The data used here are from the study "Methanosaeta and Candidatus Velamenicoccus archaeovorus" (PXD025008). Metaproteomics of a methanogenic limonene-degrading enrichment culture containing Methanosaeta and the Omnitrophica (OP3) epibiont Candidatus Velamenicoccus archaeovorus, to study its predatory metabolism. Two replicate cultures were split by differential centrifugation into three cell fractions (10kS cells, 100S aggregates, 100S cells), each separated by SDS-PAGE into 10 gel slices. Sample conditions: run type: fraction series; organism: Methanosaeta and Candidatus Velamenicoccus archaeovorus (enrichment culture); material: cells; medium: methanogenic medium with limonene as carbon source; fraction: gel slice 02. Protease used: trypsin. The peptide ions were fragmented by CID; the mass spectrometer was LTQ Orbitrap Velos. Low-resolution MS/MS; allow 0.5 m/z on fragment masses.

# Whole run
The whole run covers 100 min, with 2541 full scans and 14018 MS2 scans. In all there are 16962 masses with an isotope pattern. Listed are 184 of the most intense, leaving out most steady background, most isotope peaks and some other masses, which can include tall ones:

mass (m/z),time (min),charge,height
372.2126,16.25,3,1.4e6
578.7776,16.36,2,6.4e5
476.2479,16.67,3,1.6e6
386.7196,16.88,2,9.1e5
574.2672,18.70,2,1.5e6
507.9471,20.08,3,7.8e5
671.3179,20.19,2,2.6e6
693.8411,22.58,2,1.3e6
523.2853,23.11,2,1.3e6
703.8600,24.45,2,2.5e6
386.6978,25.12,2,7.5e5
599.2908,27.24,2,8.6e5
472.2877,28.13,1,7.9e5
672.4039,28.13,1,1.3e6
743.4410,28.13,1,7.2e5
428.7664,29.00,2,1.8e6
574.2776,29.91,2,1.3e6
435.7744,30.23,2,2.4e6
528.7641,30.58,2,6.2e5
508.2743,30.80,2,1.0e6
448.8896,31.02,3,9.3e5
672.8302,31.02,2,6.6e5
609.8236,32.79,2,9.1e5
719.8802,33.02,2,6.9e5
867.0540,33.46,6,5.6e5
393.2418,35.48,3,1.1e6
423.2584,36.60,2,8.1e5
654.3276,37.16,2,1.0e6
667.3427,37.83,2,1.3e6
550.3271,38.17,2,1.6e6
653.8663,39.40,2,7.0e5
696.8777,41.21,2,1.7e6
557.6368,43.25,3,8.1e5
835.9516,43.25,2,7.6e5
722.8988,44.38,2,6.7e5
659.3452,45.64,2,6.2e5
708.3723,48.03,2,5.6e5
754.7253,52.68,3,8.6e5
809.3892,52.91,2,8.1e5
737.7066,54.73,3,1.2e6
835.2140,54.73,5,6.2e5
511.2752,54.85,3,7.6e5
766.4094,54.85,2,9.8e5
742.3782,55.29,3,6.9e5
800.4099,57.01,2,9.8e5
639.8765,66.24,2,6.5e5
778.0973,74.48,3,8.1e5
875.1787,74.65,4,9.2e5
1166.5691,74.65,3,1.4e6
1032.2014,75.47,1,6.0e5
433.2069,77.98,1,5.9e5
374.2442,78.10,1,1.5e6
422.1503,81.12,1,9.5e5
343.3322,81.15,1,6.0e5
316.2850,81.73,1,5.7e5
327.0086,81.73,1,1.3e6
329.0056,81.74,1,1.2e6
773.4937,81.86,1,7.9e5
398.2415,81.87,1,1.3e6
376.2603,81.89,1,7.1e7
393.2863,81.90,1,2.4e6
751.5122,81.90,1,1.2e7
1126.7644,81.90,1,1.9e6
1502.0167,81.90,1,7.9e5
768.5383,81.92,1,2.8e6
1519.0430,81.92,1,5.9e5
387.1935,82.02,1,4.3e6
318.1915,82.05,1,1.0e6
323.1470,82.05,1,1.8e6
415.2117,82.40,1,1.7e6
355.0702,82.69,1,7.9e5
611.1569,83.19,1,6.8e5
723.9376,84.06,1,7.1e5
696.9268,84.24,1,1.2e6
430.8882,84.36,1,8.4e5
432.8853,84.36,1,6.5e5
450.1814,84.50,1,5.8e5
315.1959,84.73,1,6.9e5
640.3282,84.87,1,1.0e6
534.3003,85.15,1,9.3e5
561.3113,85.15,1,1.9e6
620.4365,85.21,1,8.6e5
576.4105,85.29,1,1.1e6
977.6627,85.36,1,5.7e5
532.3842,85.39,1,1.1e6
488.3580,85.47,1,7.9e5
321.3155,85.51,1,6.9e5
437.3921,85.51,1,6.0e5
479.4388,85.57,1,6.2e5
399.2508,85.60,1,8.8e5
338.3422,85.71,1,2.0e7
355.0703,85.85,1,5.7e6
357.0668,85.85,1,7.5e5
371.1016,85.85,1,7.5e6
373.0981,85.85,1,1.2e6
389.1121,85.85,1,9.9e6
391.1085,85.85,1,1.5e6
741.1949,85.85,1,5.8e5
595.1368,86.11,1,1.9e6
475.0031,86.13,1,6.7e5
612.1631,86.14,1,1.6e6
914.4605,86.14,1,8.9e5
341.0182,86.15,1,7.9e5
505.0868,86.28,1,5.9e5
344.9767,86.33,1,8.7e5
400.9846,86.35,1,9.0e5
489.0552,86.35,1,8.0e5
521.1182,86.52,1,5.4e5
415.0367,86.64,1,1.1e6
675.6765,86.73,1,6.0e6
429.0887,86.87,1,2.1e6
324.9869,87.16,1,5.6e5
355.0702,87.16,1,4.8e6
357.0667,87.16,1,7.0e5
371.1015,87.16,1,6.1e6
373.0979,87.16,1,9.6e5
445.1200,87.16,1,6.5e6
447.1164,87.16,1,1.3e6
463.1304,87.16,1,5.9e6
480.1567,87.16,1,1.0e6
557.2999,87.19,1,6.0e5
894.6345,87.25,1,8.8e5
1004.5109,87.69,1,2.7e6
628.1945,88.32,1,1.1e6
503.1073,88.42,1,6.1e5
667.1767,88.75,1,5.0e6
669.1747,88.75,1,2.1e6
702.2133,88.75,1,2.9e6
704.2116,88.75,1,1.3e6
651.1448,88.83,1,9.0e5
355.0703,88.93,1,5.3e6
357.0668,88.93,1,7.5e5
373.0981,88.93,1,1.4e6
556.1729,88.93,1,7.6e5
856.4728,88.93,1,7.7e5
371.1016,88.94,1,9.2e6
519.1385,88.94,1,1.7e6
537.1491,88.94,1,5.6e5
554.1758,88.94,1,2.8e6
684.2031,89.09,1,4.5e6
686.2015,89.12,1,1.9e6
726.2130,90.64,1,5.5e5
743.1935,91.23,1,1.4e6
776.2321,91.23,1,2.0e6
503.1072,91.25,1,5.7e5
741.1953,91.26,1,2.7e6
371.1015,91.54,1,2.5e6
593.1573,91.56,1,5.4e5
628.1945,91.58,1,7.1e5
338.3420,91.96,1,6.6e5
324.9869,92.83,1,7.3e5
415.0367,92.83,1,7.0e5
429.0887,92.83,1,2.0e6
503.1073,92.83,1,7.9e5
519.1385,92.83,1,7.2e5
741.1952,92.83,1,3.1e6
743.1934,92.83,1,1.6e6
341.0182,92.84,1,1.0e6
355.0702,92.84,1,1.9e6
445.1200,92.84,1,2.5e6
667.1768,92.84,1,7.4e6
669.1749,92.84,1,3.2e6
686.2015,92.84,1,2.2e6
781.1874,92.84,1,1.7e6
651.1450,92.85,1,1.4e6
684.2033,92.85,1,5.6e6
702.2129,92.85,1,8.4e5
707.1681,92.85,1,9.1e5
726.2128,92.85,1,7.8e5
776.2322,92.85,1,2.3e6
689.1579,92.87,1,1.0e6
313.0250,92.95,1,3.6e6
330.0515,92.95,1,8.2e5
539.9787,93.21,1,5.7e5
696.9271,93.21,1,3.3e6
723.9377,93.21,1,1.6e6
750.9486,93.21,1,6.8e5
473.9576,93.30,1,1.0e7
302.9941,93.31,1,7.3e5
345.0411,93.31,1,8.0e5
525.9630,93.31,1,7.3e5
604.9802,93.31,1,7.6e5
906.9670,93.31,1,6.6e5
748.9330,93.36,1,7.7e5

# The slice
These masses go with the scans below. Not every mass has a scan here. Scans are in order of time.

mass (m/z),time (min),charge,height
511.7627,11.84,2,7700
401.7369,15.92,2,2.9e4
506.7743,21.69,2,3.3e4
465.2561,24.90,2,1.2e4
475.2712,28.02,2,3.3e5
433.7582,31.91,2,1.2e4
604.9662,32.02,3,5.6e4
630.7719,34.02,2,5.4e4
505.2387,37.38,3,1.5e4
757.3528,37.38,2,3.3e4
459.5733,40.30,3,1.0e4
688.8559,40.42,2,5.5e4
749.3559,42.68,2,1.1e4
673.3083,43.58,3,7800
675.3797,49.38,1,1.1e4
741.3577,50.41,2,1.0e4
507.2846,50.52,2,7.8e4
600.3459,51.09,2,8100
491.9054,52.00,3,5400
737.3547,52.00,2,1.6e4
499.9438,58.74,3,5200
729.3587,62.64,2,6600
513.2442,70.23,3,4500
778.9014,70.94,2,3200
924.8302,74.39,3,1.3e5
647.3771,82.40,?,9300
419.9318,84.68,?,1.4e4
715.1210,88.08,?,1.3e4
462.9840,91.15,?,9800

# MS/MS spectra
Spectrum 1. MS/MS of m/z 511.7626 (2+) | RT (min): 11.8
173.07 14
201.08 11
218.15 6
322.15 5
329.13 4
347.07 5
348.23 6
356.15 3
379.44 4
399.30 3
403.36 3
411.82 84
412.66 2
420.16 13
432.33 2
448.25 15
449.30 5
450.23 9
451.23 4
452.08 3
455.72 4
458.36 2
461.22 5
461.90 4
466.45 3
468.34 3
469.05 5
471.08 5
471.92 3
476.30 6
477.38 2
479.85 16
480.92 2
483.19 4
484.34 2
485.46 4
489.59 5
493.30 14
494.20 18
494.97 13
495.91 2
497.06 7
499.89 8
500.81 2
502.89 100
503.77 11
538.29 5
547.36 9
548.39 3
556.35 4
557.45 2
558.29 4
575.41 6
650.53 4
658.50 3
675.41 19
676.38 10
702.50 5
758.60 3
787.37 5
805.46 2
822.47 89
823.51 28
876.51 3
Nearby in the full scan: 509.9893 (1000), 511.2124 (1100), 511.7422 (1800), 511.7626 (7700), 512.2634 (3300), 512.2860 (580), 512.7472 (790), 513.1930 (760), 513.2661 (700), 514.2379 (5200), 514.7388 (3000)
Putative peptide: TVM(ox)QVTEAK
Confidence in the match: firm
Fragment matches: {"a2": 173.07, "b2": 201.08, "y2": 218.15, "b3": 348.23, "y7²⁺": 411.82, "y4": 448.25, "y4 M+1": 449.30, "b4": 476.30, "b4 M+1": 477.38, "p-H2O²⁺": 502.89, "y5": 547.36, "y5 M+1": 548.39, "b5-NH3": 558.29, "b5": 575.41, "y6": 675.41, "b6": 676.38, "b7-H2O": 787.37, "y7": 822.47, "y7 M+1": 823.51, "b8": 876.51}

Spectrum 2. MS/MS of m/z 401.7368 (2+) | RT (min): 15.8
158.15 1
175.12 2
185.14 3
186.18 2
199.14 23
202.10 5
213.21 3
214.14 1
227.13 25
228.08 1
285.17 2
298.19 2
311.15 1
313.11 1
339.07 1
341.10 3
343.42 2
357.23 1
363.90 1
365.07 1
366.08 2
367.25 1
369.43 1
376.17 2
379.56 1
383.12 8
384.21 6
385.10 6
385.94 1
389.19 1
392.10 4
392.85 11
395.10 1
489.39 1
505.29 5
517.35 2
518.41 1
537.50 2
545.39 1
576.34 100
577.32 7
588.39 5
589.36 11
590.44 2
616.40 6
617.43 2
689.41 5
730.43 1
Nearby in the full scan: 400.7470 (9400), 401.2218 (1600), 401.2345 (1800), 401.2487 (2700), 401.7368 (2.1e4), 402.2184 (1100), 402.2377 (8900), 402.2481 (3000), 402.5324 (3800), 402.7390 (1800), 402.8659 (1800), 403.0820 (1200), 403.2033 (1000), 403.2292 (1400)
Putative peptide: LLAEASAK
Confidence in the match: good
Fragment matches: {"a2": 199.14, "b2": 227.13, "b3": 298.19, "y4": 376.17, "p-H2O²⁺": 392.85, "y5": 505.29, "y6": 576.34, "y6 M+1": 577.32, "y7": 689.41}

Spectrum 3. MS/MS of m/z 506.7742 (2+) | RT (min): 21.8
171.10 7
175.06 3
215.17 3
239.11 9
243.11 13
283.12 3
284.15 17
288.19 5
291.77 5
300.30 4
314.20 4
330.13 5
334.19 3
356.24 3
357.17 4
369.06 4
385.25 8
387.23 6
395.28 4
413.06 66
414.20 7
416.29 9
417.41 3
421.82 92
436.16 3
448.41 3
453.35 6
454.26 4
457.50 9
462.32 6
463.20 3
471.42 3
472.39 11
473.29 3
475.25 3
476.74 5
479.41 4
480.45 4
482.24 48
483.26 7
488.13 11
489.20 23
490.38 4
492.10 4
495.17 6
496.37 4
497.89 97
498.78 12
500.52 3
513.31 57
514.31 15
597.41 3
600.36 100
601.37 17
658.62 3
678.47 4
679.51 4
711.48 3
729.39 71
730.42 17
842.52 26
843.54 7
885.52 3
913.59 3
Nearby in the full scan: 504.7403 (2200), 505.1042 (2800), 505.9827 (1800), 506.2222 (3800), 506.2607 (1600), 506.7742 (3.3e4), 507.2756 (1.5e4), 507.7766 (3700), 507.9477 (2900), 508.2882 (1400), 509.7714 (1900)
Putative peptide: VAIESPPSGR
Confidence in the match: firm
Fragment matches: {"b2": 171.10, "y1": 175.06, "y2-NH3": 215.17, "b3": 284.15, "a4": 385.25, "b4-H2O": 395.28, "y4": 416.29, "y4 M+1": 417.41, "y8²⁺": 421.82, "y9²⁺": 457.50, "b5-H2O": 482.24, "b5-H2O M+1": 483.26, "p-H2O²⁺": 497.89, "y5": 513.31, "y5 M+1": 514.31, "b6": 597.41, "y6": 600.36, "y6 M+1": 601.37, "y7-H2O": 711.48, "y7": 729.39, "y7 M+1": 730.42, "y8": 842.52, "y8 M+1": 843.54, "y9": 913.59}

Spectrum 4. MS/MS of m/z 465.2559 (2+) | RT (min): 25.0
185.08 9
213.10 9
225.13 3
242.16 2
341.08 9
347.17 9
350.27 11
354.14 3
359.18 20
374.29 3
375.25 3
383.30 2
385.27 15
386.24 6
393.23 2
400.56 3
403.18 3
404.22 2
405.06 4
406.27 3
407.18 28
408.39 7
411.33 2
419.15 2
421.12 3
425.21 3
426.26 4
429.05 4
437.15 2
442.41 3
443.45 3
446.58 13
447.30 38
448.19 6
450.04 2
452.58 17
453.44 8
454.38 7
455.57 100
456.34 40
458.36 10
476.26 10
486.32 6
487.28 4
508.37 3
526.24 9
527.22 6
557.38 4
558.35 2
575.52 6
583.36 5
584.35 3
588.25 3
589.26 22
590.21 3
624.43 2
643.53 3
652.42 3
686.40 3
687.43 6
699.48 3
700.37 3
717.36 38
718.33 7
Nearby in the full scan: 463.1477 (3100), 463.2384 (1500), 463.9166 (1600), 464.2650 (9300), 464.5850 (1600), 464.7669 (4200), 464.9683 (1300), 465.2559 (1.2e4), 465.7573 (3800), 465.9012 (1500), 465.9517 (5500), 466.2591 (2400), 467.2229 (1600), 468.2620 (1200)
Putative peptide: LVQLEGDR
Confidence in the match: fair
Fragment matches: {"a2": 185.08, "b2": 213.10, "b3": 341.08, "y3": 347.17, "y6-H2O²⁺": 350.27, "y6²⁺": 359.18, "y4": 476.26, "b5": 583.36, "y5": 589.26, "y5 M+1": 590.21, "y6-NH3": 700.37, "y6": 717.36, "y6 M+1": 718.33}

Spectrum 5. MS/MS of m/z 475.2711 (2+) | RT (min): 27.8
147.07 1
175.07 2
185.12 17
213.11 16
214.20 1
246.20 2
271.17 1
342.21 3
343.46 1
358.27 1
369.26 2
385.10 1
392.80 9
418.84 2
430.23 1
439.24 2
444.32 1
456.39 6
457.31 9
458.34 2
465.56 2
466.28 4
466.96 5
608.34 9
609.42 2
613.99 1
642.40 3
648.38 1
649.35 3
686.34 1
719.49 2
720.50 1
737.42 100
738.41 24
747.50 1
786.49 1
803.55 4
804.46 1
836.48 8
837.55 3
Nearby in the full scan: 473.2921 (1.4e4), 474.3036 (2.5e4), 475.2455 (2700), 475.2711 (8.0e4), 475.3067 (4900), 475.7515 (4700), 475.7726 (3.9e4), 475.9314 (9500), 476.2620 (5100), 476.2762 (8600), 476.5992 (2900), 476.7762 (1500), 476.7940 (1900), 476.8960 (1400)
Putative peptide: IVEQSFVK
Confidence in the match: firm
Fragment matches: {"a2": 185.12, "b2": 213.11, "y2": 246.20, "b3": 342.21, "y7²⁺": 418.84, "p-H2O²⁺": 466.28, "y5": 608.34, "y5 M+1": 609.42, "y6": 737.42, "y6 M+1": 738.41, "b7": 803.55, "b7 M+1": 804.46, "y7": 836.48, "y7 M+1": 837.55}

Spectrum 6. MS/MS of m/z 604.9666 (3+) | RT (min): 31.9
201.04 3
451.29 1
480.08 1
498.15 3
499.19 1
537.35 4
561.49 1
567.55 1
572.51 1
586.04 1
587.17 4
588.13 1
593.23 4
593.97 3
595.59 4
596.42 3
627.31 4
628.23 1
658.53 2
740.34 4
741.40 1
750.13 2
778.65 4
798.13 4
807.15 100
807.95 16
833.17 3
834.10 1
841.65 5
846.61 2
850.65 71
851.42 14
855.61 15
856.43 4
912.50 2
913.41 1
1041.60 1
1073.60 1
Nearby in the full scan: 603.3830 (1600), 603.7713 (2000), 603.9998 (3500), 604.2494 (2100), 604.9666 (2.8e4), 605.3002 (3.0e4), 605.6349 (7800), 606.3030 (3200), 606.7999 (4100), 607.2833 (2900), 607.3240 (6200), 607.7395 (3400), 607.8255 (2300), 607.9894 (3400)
Putative peptide: ISGGSKIEEGDLEYSTK
Confidence in the match: firm
Fragment matches: {"b2": 201.04, "y4": 498.15, "y4 M+1": 499.19, "b11²⁺": 537.35, "b12²⁺": 593.97, "y5": 627.31, "y5 M+1": 628.23, "b13²⁺": 658.53, "y6": 740.34, "y6 M+1": 741.40, "y14²⁺": 778.65, "y15²⁺": 807.15, "y16²⁺": 850.65, "y7": 855.61, "y7 M+1": 856.43, "y8": 912.50, "y8 M+1": 913.41}

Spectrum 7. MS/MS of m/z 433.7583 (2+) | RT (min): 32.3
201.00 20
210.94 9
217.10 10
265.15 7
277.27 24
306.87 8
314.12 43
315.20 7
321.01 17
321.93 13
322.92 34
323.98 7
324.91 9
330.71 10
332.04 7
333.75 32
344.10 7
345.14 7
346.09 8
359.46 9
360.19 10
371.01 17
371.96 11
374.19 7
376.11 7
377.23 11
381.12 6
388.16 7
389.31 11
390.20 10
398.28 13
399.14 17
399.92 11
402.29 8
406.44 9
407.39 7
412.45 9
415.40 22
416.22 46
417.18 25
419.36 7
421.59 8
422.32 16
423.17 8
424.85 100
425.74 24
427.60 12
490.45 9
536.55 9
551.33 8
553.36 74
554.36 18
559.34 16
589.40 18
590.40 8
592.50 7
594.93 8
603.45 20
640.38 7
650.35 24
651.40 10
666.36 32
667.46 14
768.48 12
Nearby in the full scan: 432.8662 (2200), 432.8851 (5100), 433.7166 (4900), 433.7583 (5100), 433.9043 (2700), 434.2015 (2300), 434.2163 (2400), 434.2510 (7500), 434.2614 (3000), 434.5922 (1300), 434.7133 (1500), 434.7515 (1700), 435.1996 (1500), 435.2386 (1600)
Putative peptide: unknown

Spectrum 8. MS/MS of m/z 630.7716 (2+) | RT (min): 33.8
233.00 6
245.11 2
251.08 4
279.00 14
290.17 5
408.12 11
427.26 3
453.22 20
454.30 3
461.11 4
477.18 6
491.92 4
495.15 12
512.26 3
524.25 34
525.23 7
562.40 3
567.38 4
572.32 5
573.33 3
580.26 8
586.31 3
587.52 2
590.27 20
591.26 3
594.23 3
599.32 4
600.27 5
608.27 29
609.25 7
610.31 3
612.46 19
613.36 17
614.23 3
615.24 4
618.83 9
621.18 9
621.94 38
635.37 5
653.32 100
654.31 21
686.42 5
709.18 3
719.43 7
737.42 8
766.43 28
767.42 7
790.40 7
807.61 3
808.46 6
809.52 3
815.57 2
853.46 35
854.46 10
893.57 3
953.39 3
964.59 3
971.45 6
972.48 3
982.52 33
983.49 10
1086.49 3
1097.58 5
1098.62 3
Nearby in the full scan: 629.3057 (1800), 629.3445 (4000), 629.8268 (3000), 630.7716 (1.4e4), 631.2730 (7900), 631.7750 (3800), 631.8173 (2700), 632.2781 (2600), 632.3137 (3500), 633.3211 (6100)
Putative peptide: YDESIEAYDR
Confidence in the match: firm
Fragment matches: {"a2": 251.08, "b2": 279.00, "y2": 290.17, "b3": 408.12, "y7²⁺": 427.26, "y3": 453.22, "y3 M+1": 454.30, "b4-H2O": 477.18, "b4": 495.15, "y4": 524.25, "y4 M+1": 525.23, "a5": 580.26, "b5-H2O": 590.27, "b5-H2O M+1": 591.26, "b5": 608.27, "b5 M+1": 609.25, "p-H2O²⁺": 621.94, "y5-H2O": 635.37, "y5": 653.32, "y5 M+1": 654.31, "b6": 737.42, "y6": 766.43, "y6 M+1": 767.42, "b7-H2O": 790.40, "b7": 808.46, "b7 M+1": 809.52, "y7": 853.46, "y7 M+1": 854.46, "b8-H2O": 953.39, "b8": 971.45, "b8 M+1": 972.48, "y8": 982.52, "y8 M+1": 983.49, "b9": 1086.49, "y9": 1097.58, "y9 M+1": 1098.62}

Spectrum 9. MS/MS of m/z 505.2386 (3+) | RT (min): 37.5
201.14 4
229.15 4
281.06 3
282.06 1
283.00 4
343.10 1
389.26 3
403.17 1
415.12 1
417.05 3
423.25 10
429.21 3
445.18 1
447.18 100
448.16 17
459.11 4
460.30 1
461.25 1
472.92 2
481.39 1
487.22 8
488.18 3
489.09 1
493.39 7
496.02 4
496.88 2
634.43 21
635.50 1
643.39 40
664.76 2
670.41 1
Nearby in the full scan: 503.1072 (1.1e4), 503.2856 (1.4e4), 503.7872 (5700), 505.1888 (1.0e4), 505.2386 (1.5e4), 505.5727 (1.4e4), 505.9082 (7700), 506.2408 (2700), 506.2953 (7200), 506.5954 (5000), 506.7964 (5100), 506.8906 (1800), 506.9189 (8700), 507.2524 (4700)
Putative peptide: DLPLNYQTQM(ox)M(ox)K
Confidence in the match: good
Fragment matches: {"a2": 201.14, "b2": 229.15, "y10-H2O²⁺": 634.43, "y10²⁺": 643.39}

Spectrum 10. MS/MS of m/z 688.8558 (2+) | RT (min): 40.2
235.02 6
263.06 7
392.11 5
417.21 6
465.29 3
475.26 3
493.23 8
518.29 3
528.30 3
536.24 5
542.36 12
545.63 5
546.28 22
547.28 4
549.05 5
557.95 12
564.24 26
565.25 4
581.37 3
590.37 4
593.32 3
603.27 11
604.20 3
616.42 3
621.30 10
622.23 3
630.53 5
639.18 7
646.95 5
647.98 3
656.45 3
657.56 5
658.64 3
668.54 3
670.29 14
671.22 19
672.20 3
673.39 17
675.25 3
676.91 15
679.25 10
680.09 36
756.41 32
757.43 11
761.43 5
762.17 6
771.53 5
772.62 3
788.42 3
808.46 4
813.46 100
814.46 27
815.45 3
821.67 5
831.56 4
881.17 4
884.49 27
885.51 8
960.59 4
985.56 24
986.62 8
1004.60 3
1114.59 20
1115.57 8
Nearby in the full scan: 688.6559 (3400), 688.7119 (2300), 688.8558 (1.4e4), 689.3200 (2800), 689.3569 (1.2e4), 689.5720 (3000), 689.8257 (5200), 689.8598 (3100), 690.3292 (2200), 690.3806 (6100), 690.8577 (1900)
Putative peptide: VYETAGPIEIER
Confidence in the match: firm
Fragment matches: {"b2": 263.06, "b3": 392.11, "y3": 417.21, "a4": 465.29, "b4-H2O": 475.26, "b4": 493.23, "y4-H2O": 528.30, "a5": 536.24, "y4 or b5-H2O": 546.28, "y10²⁺": 557.95, "b5": 564.24, "b5 M+1": 565.25, "a6": 593.32, "b6-H2O": 603.27, "b6-H2O M+1": 604.20, "b6": 621.30, "b6 M+1": 622.23, "p-H2O²⁺": 680.09, "y6": 756.41, "y6 M+1": 757.43, "y7": 813.46, "y7 M+1": 814.46, "b8": 831.56, "y8": 884.49, "y8 M+1": 885.51, "b9": 960.59, "y9": 985.56, "y9 M+1": 986.62, "y10": 1114.59, "y10 M+1": 1115.57}

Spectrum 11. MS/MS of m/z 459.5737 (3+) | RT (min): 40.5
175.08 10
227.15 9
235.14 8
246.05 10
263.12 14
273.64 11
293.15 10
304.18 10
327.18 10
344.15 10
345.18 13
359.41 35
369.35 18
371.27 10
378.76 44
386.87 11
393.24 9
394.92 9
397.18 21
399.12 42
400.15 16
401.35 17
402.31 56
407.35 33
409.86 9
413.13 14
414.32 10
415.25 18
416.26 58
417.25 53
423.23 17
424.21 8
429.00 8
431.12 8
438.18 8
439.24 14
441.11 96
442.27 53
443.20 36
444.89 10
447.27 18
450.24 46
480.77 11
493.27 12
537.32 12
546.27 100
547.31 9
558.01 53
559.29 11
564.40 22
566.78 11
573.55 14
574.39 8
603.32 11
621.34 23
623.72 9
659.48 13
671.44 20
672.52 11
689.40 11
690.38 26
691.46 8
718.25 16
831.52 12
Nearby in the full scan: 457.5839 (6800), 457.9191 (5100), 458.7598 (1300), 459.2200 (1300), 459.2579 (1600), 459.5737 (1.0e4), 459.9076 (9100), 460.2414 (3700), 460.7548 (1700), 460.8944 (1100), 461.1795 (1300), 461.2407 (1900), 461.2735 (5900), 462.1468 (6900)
Same neutral mass as scan 10, in a different charge state and at about the same time. Shared peaks include that scan's b2, b6, b8, y3 and y10²⁺.
Putative peptide: VYETAGPIEIER
Confidence in the match: firm
Fragment matches: {"y1": 175.08, "a2": 235.14, "b2": 263.12, "y2": 304.18, "y6²⁺": 378.76, "y7²⁺": 407.35, "b8²⁺": 416.26, "y3": 417.25, "b9²⁺": 480.77, "b4 or y9²⁺": 493.27, "b10²⁺": 537.32, "y4": 546.27, "y4 M+1": 547.31, "y10²⁺": 558.01, "b6-H2O": 603.32, "b6": 621.34, "y5": 659.48, "b7": 718.25, "b8": 831.52}

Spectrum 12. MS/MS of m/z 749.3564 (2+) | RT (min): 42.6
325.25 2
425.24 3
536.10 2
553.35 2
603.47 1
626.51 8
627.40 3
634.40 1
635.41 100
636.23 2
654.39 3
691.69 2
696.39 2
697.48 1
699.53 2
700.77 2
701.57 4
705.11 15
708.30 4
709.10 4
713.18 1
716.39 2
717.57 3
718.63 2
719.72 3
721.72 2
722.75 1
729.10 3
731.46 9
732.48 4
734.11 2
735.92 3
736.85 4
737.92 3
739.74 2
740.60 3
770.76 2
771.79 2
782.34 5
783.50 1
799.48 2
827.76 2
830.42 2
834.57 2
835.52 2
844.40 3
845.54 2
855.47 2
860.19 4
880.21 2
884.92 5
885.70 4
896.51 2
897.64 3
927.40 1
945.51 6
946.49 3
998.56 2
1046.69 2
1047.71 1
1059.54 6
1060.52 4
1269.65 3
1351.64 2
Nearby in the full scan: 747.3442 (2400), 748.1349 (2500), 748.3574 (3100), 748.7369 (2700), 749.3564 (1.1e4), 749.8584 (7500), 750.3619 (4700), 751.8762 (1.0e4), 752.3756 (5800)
Putative peptide: DLPLNYQTQM(ox)MK
Confidence in the match: tentative
Lower-ranked matches: DLPLNYQTQMM(ox)K - tentative
Same sequence; the site is what is uncertain.
Fragment matches for the leading candidate: {"y3": 425.24, "y10²⁺": 635.41, "y5": 654.39, "b6": 716.39, "y6": 782.34, "y6 M+1": 783.50, "b7": 844.40, "b7 M+1": 845.54, "y8": 1059.54, "y8 M+1": 1060.52, "y10": 1269.65, "b11": 1351.64}

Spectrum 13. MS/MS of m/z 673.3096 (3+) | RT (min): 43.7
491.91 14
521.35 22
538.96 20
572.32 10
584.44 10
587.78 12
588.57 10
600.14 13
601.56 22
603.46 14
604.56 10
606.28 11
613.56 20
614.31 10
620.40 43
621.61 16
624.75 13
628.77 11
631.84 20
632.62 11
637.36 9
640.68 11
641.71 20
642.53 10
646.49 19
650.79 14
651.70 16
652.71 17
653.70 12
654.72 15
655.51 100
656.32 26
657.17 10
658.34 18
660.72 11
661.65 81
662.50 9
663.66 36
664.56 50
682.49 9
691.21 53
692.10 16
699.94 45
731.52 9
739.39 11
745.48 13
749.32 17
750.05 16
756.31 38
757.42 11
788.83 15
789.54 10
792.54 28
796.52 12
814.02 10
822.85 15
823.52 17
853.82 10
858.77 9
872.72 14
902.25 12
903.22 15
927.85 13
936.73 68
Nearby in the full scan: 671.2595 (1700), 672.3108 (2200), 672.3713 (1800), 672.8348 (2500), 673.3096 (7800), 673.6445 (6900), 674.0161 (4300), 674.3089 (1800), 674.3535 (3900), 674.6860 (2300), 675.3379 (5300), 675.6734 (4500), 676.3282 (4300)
Putative peptide: EHFDINPEDETAVM(ox)VQK
Confidence in the match: firm
Fragment matches: {"b8²⁺": 491.91, "y4": 521.35, "y5": 620.40, "y11²⁺": 631.84, "b11-H2O²⁺": 655.51, "b11²⁺": 664.56, "b12²⁺": 699.94, "y13²⁺": 745.48, "b13²⁺": 749.32, "b6": 756.31, "b6 M+1": 757.42, "y7": 792.54, "b14²⁺": 822.85, "b15²⁺": 872.72, "b16²⁺": 936.73}

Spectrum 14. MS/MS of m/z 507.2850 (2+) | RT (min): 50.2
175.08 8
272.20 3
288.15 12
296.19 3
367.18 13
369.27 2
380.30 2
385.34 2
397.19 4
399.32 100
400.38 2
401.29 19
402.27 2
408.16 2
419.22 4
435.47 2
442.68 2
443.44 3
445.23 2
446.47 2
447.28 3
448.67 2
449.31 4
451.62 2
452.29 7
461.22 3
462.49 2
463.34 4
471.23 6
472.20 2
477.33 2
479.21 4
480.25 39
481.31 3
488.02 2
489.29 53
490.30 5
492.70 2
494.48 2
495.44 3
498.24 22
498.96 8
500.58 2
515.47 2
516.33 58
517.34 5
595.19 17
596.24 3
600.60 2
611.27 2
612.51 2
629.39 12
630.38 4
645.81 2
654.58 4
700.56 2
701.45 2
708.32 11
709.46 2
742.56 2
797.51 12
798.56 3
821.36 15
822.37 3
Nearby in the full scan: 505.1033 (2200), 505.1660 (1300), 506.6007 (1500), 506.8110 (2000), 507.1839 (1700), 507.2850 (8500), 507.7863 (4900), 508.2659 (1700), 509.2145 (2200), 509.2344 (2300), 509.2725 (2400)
Putative peptide: ESPALDLLR
Confidence in the match: firm
Fragment matches: {"y1": 175.08, "y2": 288.15, "b3-H2O": 296.19, "b4-H2O": 367.18, "y7²⁺": 399.32, "y3": 401.29, "y3 M+1": 402.27, "b5-H2O": 480.25, "b5-H2O M+1": 481.31, "y4": 516.33, "y4 M+1": 517.34, "b6-H2O": 595.19, "b6-H2O M+1": 596.24, "y5": 629.39, "y5 M+1": 630.38, "y6": 700.56, "b7-H2O": 708.32, "b7-H2O M+1": 709.46, "y7": 797.51, "y7 M+1": 798.56, "b8-H2O": 821.36, "b8-H2O M+1": 822.37}

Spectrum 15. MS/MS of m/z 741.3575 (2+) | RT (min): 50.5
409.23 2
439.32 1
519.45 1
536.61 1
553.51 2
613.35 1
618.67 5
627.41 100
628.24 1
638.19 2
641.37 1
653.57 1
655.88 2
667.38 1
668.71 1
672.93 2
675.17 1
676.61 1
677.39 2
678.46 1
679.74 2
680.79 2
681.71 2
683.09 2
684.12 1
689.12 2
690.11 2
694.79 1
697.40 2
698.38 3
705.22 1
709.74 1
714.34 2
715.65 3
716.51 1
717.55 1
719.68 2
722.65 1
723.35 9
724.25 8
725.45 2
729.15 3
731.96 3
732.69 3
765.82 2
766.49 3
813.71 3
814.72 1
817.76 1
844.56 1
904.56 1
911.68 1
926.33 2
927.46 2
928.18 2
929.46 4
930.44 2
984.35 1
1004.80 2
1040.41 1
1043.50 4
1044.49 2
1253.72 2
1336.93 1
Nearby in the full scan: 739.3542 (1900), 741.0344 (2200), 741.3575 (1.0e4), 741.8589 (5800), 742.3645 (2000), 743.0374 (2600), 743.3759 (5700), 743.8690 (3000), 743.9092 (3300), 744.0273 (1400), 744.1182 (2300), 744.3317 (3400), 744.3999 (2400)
Putative peptide: DLPLNYQTQMMK
Confidence in the match: firm
Fragment matches: {"y10²⁺": 627.41, "b6-H2O": 698.38, "y6": 766.49, "y7": 929.46, "y7 M+1": 930.44, "y8": 1043.50, "y8 M+1": 1044.49, "y10": 1253.72}

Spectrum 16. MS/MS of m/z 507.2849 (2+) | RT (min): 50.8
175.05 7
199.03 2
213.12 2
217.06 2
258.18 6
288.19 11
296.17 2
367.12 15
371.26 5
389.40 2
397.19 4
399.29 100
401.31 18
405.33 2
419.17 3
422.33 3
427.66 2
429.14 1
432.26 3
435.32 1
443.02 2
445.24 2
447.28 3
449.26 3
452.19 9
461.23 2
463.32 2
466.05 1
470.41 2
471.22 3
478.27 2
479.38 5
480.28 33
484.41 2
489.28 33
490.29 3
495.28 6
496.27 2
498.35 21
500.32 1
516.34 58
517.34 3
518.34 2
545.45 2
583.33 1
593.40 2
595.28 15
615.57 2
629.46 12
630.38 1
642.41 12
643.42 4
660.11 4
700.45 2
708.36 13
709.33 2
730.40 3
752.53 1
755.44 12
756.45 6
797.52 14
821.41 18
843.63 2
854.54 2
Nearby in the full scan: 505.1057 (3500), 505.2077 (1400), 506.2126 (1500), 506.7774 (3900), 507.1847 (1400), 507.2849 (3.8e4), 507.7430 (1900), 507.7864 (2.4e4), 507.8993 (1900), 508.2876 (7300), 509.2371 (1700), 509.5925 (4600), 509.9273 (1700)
The same precursor as scan 14. The peaks in common include that scan's y1, y2, y3, y4, y5, y6, y7 and y7²⁺.
Putative peptide: ESPALDLLR
Confidence in the match: firm
Fragment matches: {"y1": 175.05, "y2": 288.19, "b3-H2O": 296.17, "b4-H2O": 367.12, "y7²⁺": 399.29, "y3": 401.31, "y8²⁺": 443.02, "b5-H2O": 480.28, "y4": 516.34, "y4 M+1": 517.34, "b6-H2O": 595.28, "y5": 629.46, "y5 M+1": 630.38, "y6": 700.45, "b7-H2O": 708.36, "b7-H2O M+1": 709.33, "y7": 797.52, "b8-H2O": 821.41}

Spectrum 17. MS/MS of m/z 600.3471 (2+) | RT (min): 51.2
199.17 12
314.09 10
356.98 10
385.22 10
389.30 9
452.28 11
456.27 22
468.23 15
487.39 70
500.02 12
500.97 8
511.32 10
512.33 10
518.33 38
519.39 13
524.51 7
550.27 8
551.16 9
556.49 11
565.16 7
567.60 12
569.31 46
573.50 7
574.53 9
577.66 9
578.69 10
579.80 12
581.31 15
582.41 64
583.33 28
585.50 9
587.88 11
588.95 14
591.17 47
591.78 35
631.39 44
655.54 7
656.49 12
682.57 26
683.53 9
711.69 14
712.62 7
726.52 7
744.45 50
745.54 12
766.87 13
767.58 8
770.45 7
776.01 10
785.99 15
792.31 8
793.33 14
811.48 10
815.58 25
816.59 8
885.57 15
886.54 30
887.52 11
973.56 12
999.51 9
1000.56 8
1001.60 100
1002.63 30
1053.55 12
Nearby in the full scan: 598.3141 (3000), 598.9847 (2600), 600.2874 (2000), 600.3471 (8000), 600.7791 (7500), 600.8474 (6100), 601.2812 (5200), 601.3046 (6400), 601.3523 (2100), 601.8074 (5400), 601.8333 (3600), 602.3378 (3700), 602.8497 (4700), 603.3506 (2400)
Putative peptide: VVDAAILELEK
Confidence in the match: firm
Fragment matches: {"b2": 199.17, "b3": 314.09, "b4": 385.22, "y3": 389.30, "b5": 456.27, "y4": 518.33, "y4 M+1": 519.39, "b6": 569.31, "p-H2O²⁺": 591.17, "y5": 631.39, "b7": 682.57, "b7 M+1": 683.53, "y6-H2O": 726.52, "y6": 744.45, "y6 M+1": 745.54, "b8": 811.48, "y7": 815.58, "y7 M+1": 816.59, "y8": 886.54, "y8 M+1": 887.52, "y9": 1001.60, "y9 M+1": 1002.63, "b10": 1053.55}

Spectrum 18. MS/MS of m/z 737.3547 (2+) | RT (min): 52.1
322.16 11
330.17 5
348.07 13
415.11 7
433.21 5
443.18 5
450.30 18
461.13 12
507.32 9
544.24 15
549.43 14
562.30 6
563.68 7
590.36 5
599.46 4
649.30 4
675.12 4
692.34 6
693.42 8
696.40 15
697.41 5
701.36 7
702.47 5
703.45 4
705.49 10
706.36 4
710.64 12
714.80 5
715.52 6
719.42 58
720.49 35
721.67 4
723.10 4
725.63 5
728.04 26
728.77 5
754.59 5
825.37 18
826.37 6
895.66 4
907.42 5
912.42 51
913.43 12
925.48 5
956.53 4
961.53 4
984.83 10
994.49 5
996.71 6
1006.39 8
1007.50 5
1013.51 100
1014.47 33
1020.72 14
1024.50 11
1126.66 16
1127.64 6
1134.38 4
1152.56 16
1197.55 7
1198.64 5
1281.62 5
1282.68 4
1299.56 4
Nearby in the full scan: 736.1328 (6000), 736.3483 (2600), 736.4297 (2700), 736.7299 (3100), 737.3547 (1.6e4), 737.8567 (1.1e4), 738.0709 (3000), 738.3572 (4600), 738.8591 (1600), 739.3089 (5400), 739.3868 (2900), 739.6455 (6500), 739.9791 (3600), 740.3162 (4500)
Putative peptide: EFAITSEM(ox)VQFR
Confidence in the match: firm
Fragment matches: {"y2": 322.16, "b3-H2O": 330.17, "b3": 348.07, "b4-H2O": 443.18, "y3": 450.30, "b4": 461.13, "y8²⁺": 507.32, "b5-H2O": 544.24, "y4": 549.43, "b5": 562.30, "y10²⁺": 599.46, "b6": 649.30, "y5": 696.40, "y5 M+1": 697.41, "y6": 825.37, "y6 M+1": 826.37, "b8-H2O": 907.42, "y7": 912.42, "y7 M+1": 913.43, "b8": 925.48, "b9-H2O": 1006.39, "b9-H2O M+1": 1007.50, "y8": 1013.51, "y8 M+1": 1014.47, "b9": 1024.50, "y9": 1126.66, "y9 M+1": 1127.64, "b10": 1152.56, "y10": 1197.55, "y10 M+1": 1198.64, "b11-H2O": 1281.62, "b11": 1299.56}

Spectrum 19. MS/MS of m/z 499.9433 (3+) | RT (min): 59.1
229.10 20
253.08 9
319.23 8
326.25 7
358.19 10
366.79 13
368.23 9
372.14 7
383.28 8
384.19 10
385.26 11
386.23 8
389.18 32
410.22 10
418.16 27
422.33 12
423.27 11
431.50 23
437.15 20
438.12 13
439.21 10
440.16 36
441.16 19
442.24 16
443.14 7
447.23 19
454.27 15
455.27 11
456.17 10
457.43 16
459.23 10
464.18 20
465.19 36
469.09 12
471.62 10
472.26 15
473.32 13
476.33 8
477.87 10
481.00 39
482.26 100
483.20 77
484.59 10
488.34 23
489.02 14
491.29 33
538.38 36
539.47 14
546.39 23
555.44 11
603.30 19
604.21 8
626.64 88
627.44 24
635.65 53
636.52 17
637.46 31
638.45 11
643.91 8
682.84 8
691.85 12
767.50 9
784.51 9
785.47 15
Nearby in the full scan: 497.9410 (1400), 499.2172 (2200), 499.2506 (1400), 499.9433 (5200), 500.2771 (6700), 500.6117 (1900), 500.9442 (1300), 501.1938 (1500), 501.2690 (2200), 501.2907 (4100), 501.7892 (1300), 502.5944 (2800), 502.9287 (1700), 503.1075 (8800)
Putative peptide: IDPLVVEETLNQK
Confidence in the match: firm
Fragment matches: {"b2": 229.10, "b6²⁺": 319.23, "b3": 326.25, "y6²⁺": 366.79, "y3-NH3": 372.14, "y3": 389.18, "y7²⁺": 431.50, "y8²⁺": 481.00, "b5": 538.38, "b5 M+1": 539.47, "b10²⁺": 555.44, "y5": 603.30, "y5 M+1": 604.21, "y11²⁺": 635.65, "b6": 637.46, "b6 M+1": 638.45}

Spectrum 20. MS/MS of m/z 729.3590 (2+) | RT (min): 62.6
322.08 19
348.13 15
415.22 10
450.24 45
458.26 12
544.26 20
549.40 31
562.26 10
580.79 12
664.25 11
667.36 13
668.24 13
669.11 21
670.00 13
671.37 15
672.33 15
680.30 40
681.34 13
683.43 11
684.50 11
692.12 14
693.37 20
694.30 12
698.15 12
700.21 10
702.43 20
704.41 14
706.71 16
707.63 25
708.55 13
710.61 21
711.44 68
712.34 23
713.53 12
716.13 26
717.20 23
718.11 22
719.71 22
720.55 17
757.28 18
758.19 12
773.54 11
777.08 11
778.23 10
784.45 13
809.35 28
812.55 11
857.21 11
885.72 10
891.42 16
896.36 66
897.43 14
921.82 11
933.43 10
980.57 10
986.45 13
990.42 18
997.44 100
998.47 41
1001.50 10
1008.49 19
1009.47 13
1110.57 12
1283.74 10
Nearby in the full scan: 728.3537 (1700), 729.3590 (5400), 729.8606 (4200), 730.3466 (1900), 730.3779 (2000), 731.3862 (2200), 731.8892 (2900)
Relative to scan 18, the neutral mass is about 15.99 Da lighter. Recurring here: that scan's b3, b5, y2, y3 and y4. Moved by the same mass: that scan's b9 to 1008.49, y5 to 680.30, y6 to 809.35, y7 to 896.36, y8 to 997.44.
Putative peptide: EFAITSEMVQFR
Confidence in the match: firm
Fragment matches: {"y2": 322.08, "b3": 348.13, "y3": 450.24, "b5-H2O": 544.26, "y4": 549.40, "b5": 562.26, "y5": 680.30, "y5 M+1": 681.34, "y6": 809.35, "b8-H2O": 891.42, "y7": 896.36, "y7 M+1": 897.43, "b9-H2O": 990.42, "y8": 997.44, "y8 M+1": 998.47, "b9": 1008.49, "b9 M+1": 1009.47, "y9": 1110.57}

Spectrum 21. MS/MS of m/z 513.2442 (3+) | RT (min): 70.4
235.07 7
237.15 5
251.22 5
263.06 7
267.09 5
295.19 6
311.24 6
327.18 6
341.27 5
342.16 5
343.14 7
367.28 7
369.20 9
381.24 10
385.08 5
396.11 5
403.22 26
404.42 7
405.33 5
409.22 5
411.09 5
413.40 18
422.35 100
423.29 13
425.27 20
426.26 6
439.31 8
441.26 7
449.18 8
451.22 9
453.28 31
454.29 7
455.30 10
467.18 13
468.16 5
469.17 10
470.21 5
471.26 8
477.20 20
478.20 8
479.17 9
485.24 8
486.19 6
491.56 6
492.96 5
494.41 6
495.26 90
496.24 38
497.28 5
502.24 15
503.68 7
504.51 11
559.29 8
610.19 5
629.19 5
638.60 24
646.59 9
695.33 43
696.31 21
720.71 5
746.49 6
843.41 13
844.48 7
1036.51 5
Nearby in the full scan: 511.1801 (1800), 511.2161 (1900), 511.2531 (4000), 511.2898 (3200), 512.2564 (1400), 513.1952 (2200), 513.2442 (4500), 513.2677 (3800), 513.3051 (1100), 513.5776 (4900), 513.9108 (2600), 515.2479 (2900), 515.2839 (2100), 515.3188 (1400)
Putative peptide: unknown

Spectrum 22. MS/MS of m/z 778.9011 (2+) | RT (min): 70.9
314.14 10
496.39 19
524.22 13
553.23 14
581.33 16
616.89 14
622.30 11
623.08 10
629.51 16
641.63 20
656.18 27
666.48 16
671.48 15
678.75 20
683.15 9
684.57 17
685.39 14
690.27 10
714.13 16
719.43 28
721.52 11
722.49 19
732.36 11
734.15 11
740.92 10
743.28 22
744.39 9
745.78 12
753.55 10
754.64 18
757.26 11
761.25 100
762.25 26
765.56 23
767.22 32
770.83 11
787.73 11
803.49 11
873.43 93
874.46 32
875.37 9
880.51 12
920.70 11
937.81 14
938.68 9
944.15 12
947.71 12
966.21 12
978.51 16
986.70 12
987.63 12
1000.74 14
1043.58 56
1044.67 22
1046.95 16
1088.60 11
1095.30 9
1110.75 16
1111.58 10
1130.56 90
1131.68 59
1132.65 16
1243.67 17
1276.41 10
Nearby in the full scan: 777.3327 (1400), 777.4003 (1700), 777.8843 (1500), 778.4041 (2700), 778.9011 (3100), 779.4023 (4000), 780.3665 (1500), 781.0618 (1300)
Putative peptide: LSLISGLSDFDYAR
Confidence in the match: firm
Fragment matches: {"b3": 314.14, "b5-H2O": 496.39, "y4": 524.22, "b7-H2O": 666.48, "y5": 671.48, "b7": 684.57, "y13²⁺": 722.49, "b8-H2O": 753.55, "y7": 873.43, "y7 M+1": 874.46, "y9": 1043.58, "y9 M+1": 1044.67, "y10": 1130.56, "y10 M+1": 1131.68, "y11": 1243.67}

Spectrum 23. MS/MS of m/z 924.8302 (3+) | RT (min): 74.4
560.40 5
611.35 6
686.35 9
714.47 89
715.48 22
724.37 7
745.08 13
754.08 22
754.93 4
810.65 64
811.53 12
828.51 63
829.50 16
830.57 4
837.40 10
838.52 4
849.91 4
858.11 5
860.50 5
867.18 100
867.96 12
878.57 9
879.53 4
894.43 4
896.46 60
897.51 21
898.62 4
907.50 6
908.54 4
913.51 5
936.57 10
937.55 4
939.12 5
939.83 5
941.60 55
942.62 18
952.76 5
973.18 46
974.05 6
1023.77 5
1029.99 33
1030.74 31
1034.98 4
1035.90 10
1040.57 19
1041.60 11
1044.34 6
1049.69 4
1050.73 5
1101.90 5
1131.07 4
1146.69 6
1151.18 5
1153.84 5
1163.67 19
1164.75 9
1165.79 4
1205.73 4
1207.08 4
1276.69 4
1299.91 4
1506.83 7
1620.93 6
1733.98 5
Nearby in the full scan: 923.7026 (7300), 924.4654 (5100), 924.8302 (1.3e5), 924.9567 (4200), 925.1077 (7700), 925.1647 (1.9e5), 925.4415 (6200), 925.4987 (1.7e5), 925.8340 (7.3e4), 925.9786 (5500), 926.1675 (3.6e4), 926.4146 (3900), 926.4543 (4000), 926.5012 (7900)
Putative peptide: VALTEGDPLPPDATELLVINPGSLNAR
Confidence in the match: good
Fragment matches: {"y5": 560.40, "b7": 686.35, "y7": 714.47, "y7 M+1": 715.48, "b15-H2O²⁺": 745.08, "b15²⁺": 754.08, "b16²⁺": 810.65, "y8": 828.51, "y8 M+1": 829.50, "b17-H2O²⁺": 858.11, "b17²⁺": 867.18, "b9-H2O": 878.57, "b9-H2O M+1": 879.53, "b9": 896.46, "b9 M+1": 897.51, "b18-H2O²⁺": 907.50, "y18²⁺": 939.12, "y9": 941.60, "y9 M+1": 942.62, "b19²⁺": 973.18, "b20²⁺": 1029.99, "y10": 1040.57, "y10 M+1": 1041.60, "y20²⁺": 1044.34, "y21²⁺": 1101.90, "y11": 1153.84, "b12": 1205.73, "b13": 1276.69, "b26²⁺": 1299.91, "b15": 1506.83}

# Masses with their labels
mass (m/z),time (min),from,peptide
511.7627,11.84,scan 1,TVM(ox)QVTEAK
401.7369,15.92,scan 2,LLAEASAK
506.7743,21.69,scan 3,VAIESPPSGR
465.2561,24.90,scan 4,LVQLEGDR (uncertain)
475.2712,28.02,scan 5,IVEQSFVK
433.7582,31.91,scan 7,unlabelled
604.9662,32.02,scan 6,ISGGSKIEEGDLEYSTK
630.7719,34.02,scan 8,YDESIEAYDR
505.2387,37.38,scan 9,DLPLNYQTQM(ox)M(ox)K
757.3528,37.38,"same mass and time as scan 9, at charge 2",DLPLNYQTQM(ox)M(ox)K
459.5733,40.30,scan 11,VYETAGPIEIER
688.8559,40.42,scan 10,VYETAGPIEIER
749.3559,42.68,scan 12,DLPLNYQTQM(ox)MK (site uncertain)
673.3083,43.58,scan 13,EHFDINPEDETAVM(ox)VQK
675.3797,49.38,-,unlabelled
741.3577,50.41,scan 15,DLPLNYQTQMMK
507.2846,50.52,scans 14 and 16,ESPALDLLR
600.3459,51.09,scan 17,VVDAAILELEK
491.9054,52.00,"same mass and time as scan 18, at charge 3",EFAITSEM(ox)VQFR
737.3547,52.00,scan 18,EFAITSEM(ox)VQFR
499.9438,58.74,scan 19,IDPLVVEETLNQK
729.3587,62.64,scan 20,EFAITSEMVQFR
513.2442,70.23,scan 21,unlabelled
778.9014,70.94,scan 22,LSLISGLSDFDYAR
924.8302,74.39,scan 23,VALTEGDPLPPDATELLVINPGSLNAR
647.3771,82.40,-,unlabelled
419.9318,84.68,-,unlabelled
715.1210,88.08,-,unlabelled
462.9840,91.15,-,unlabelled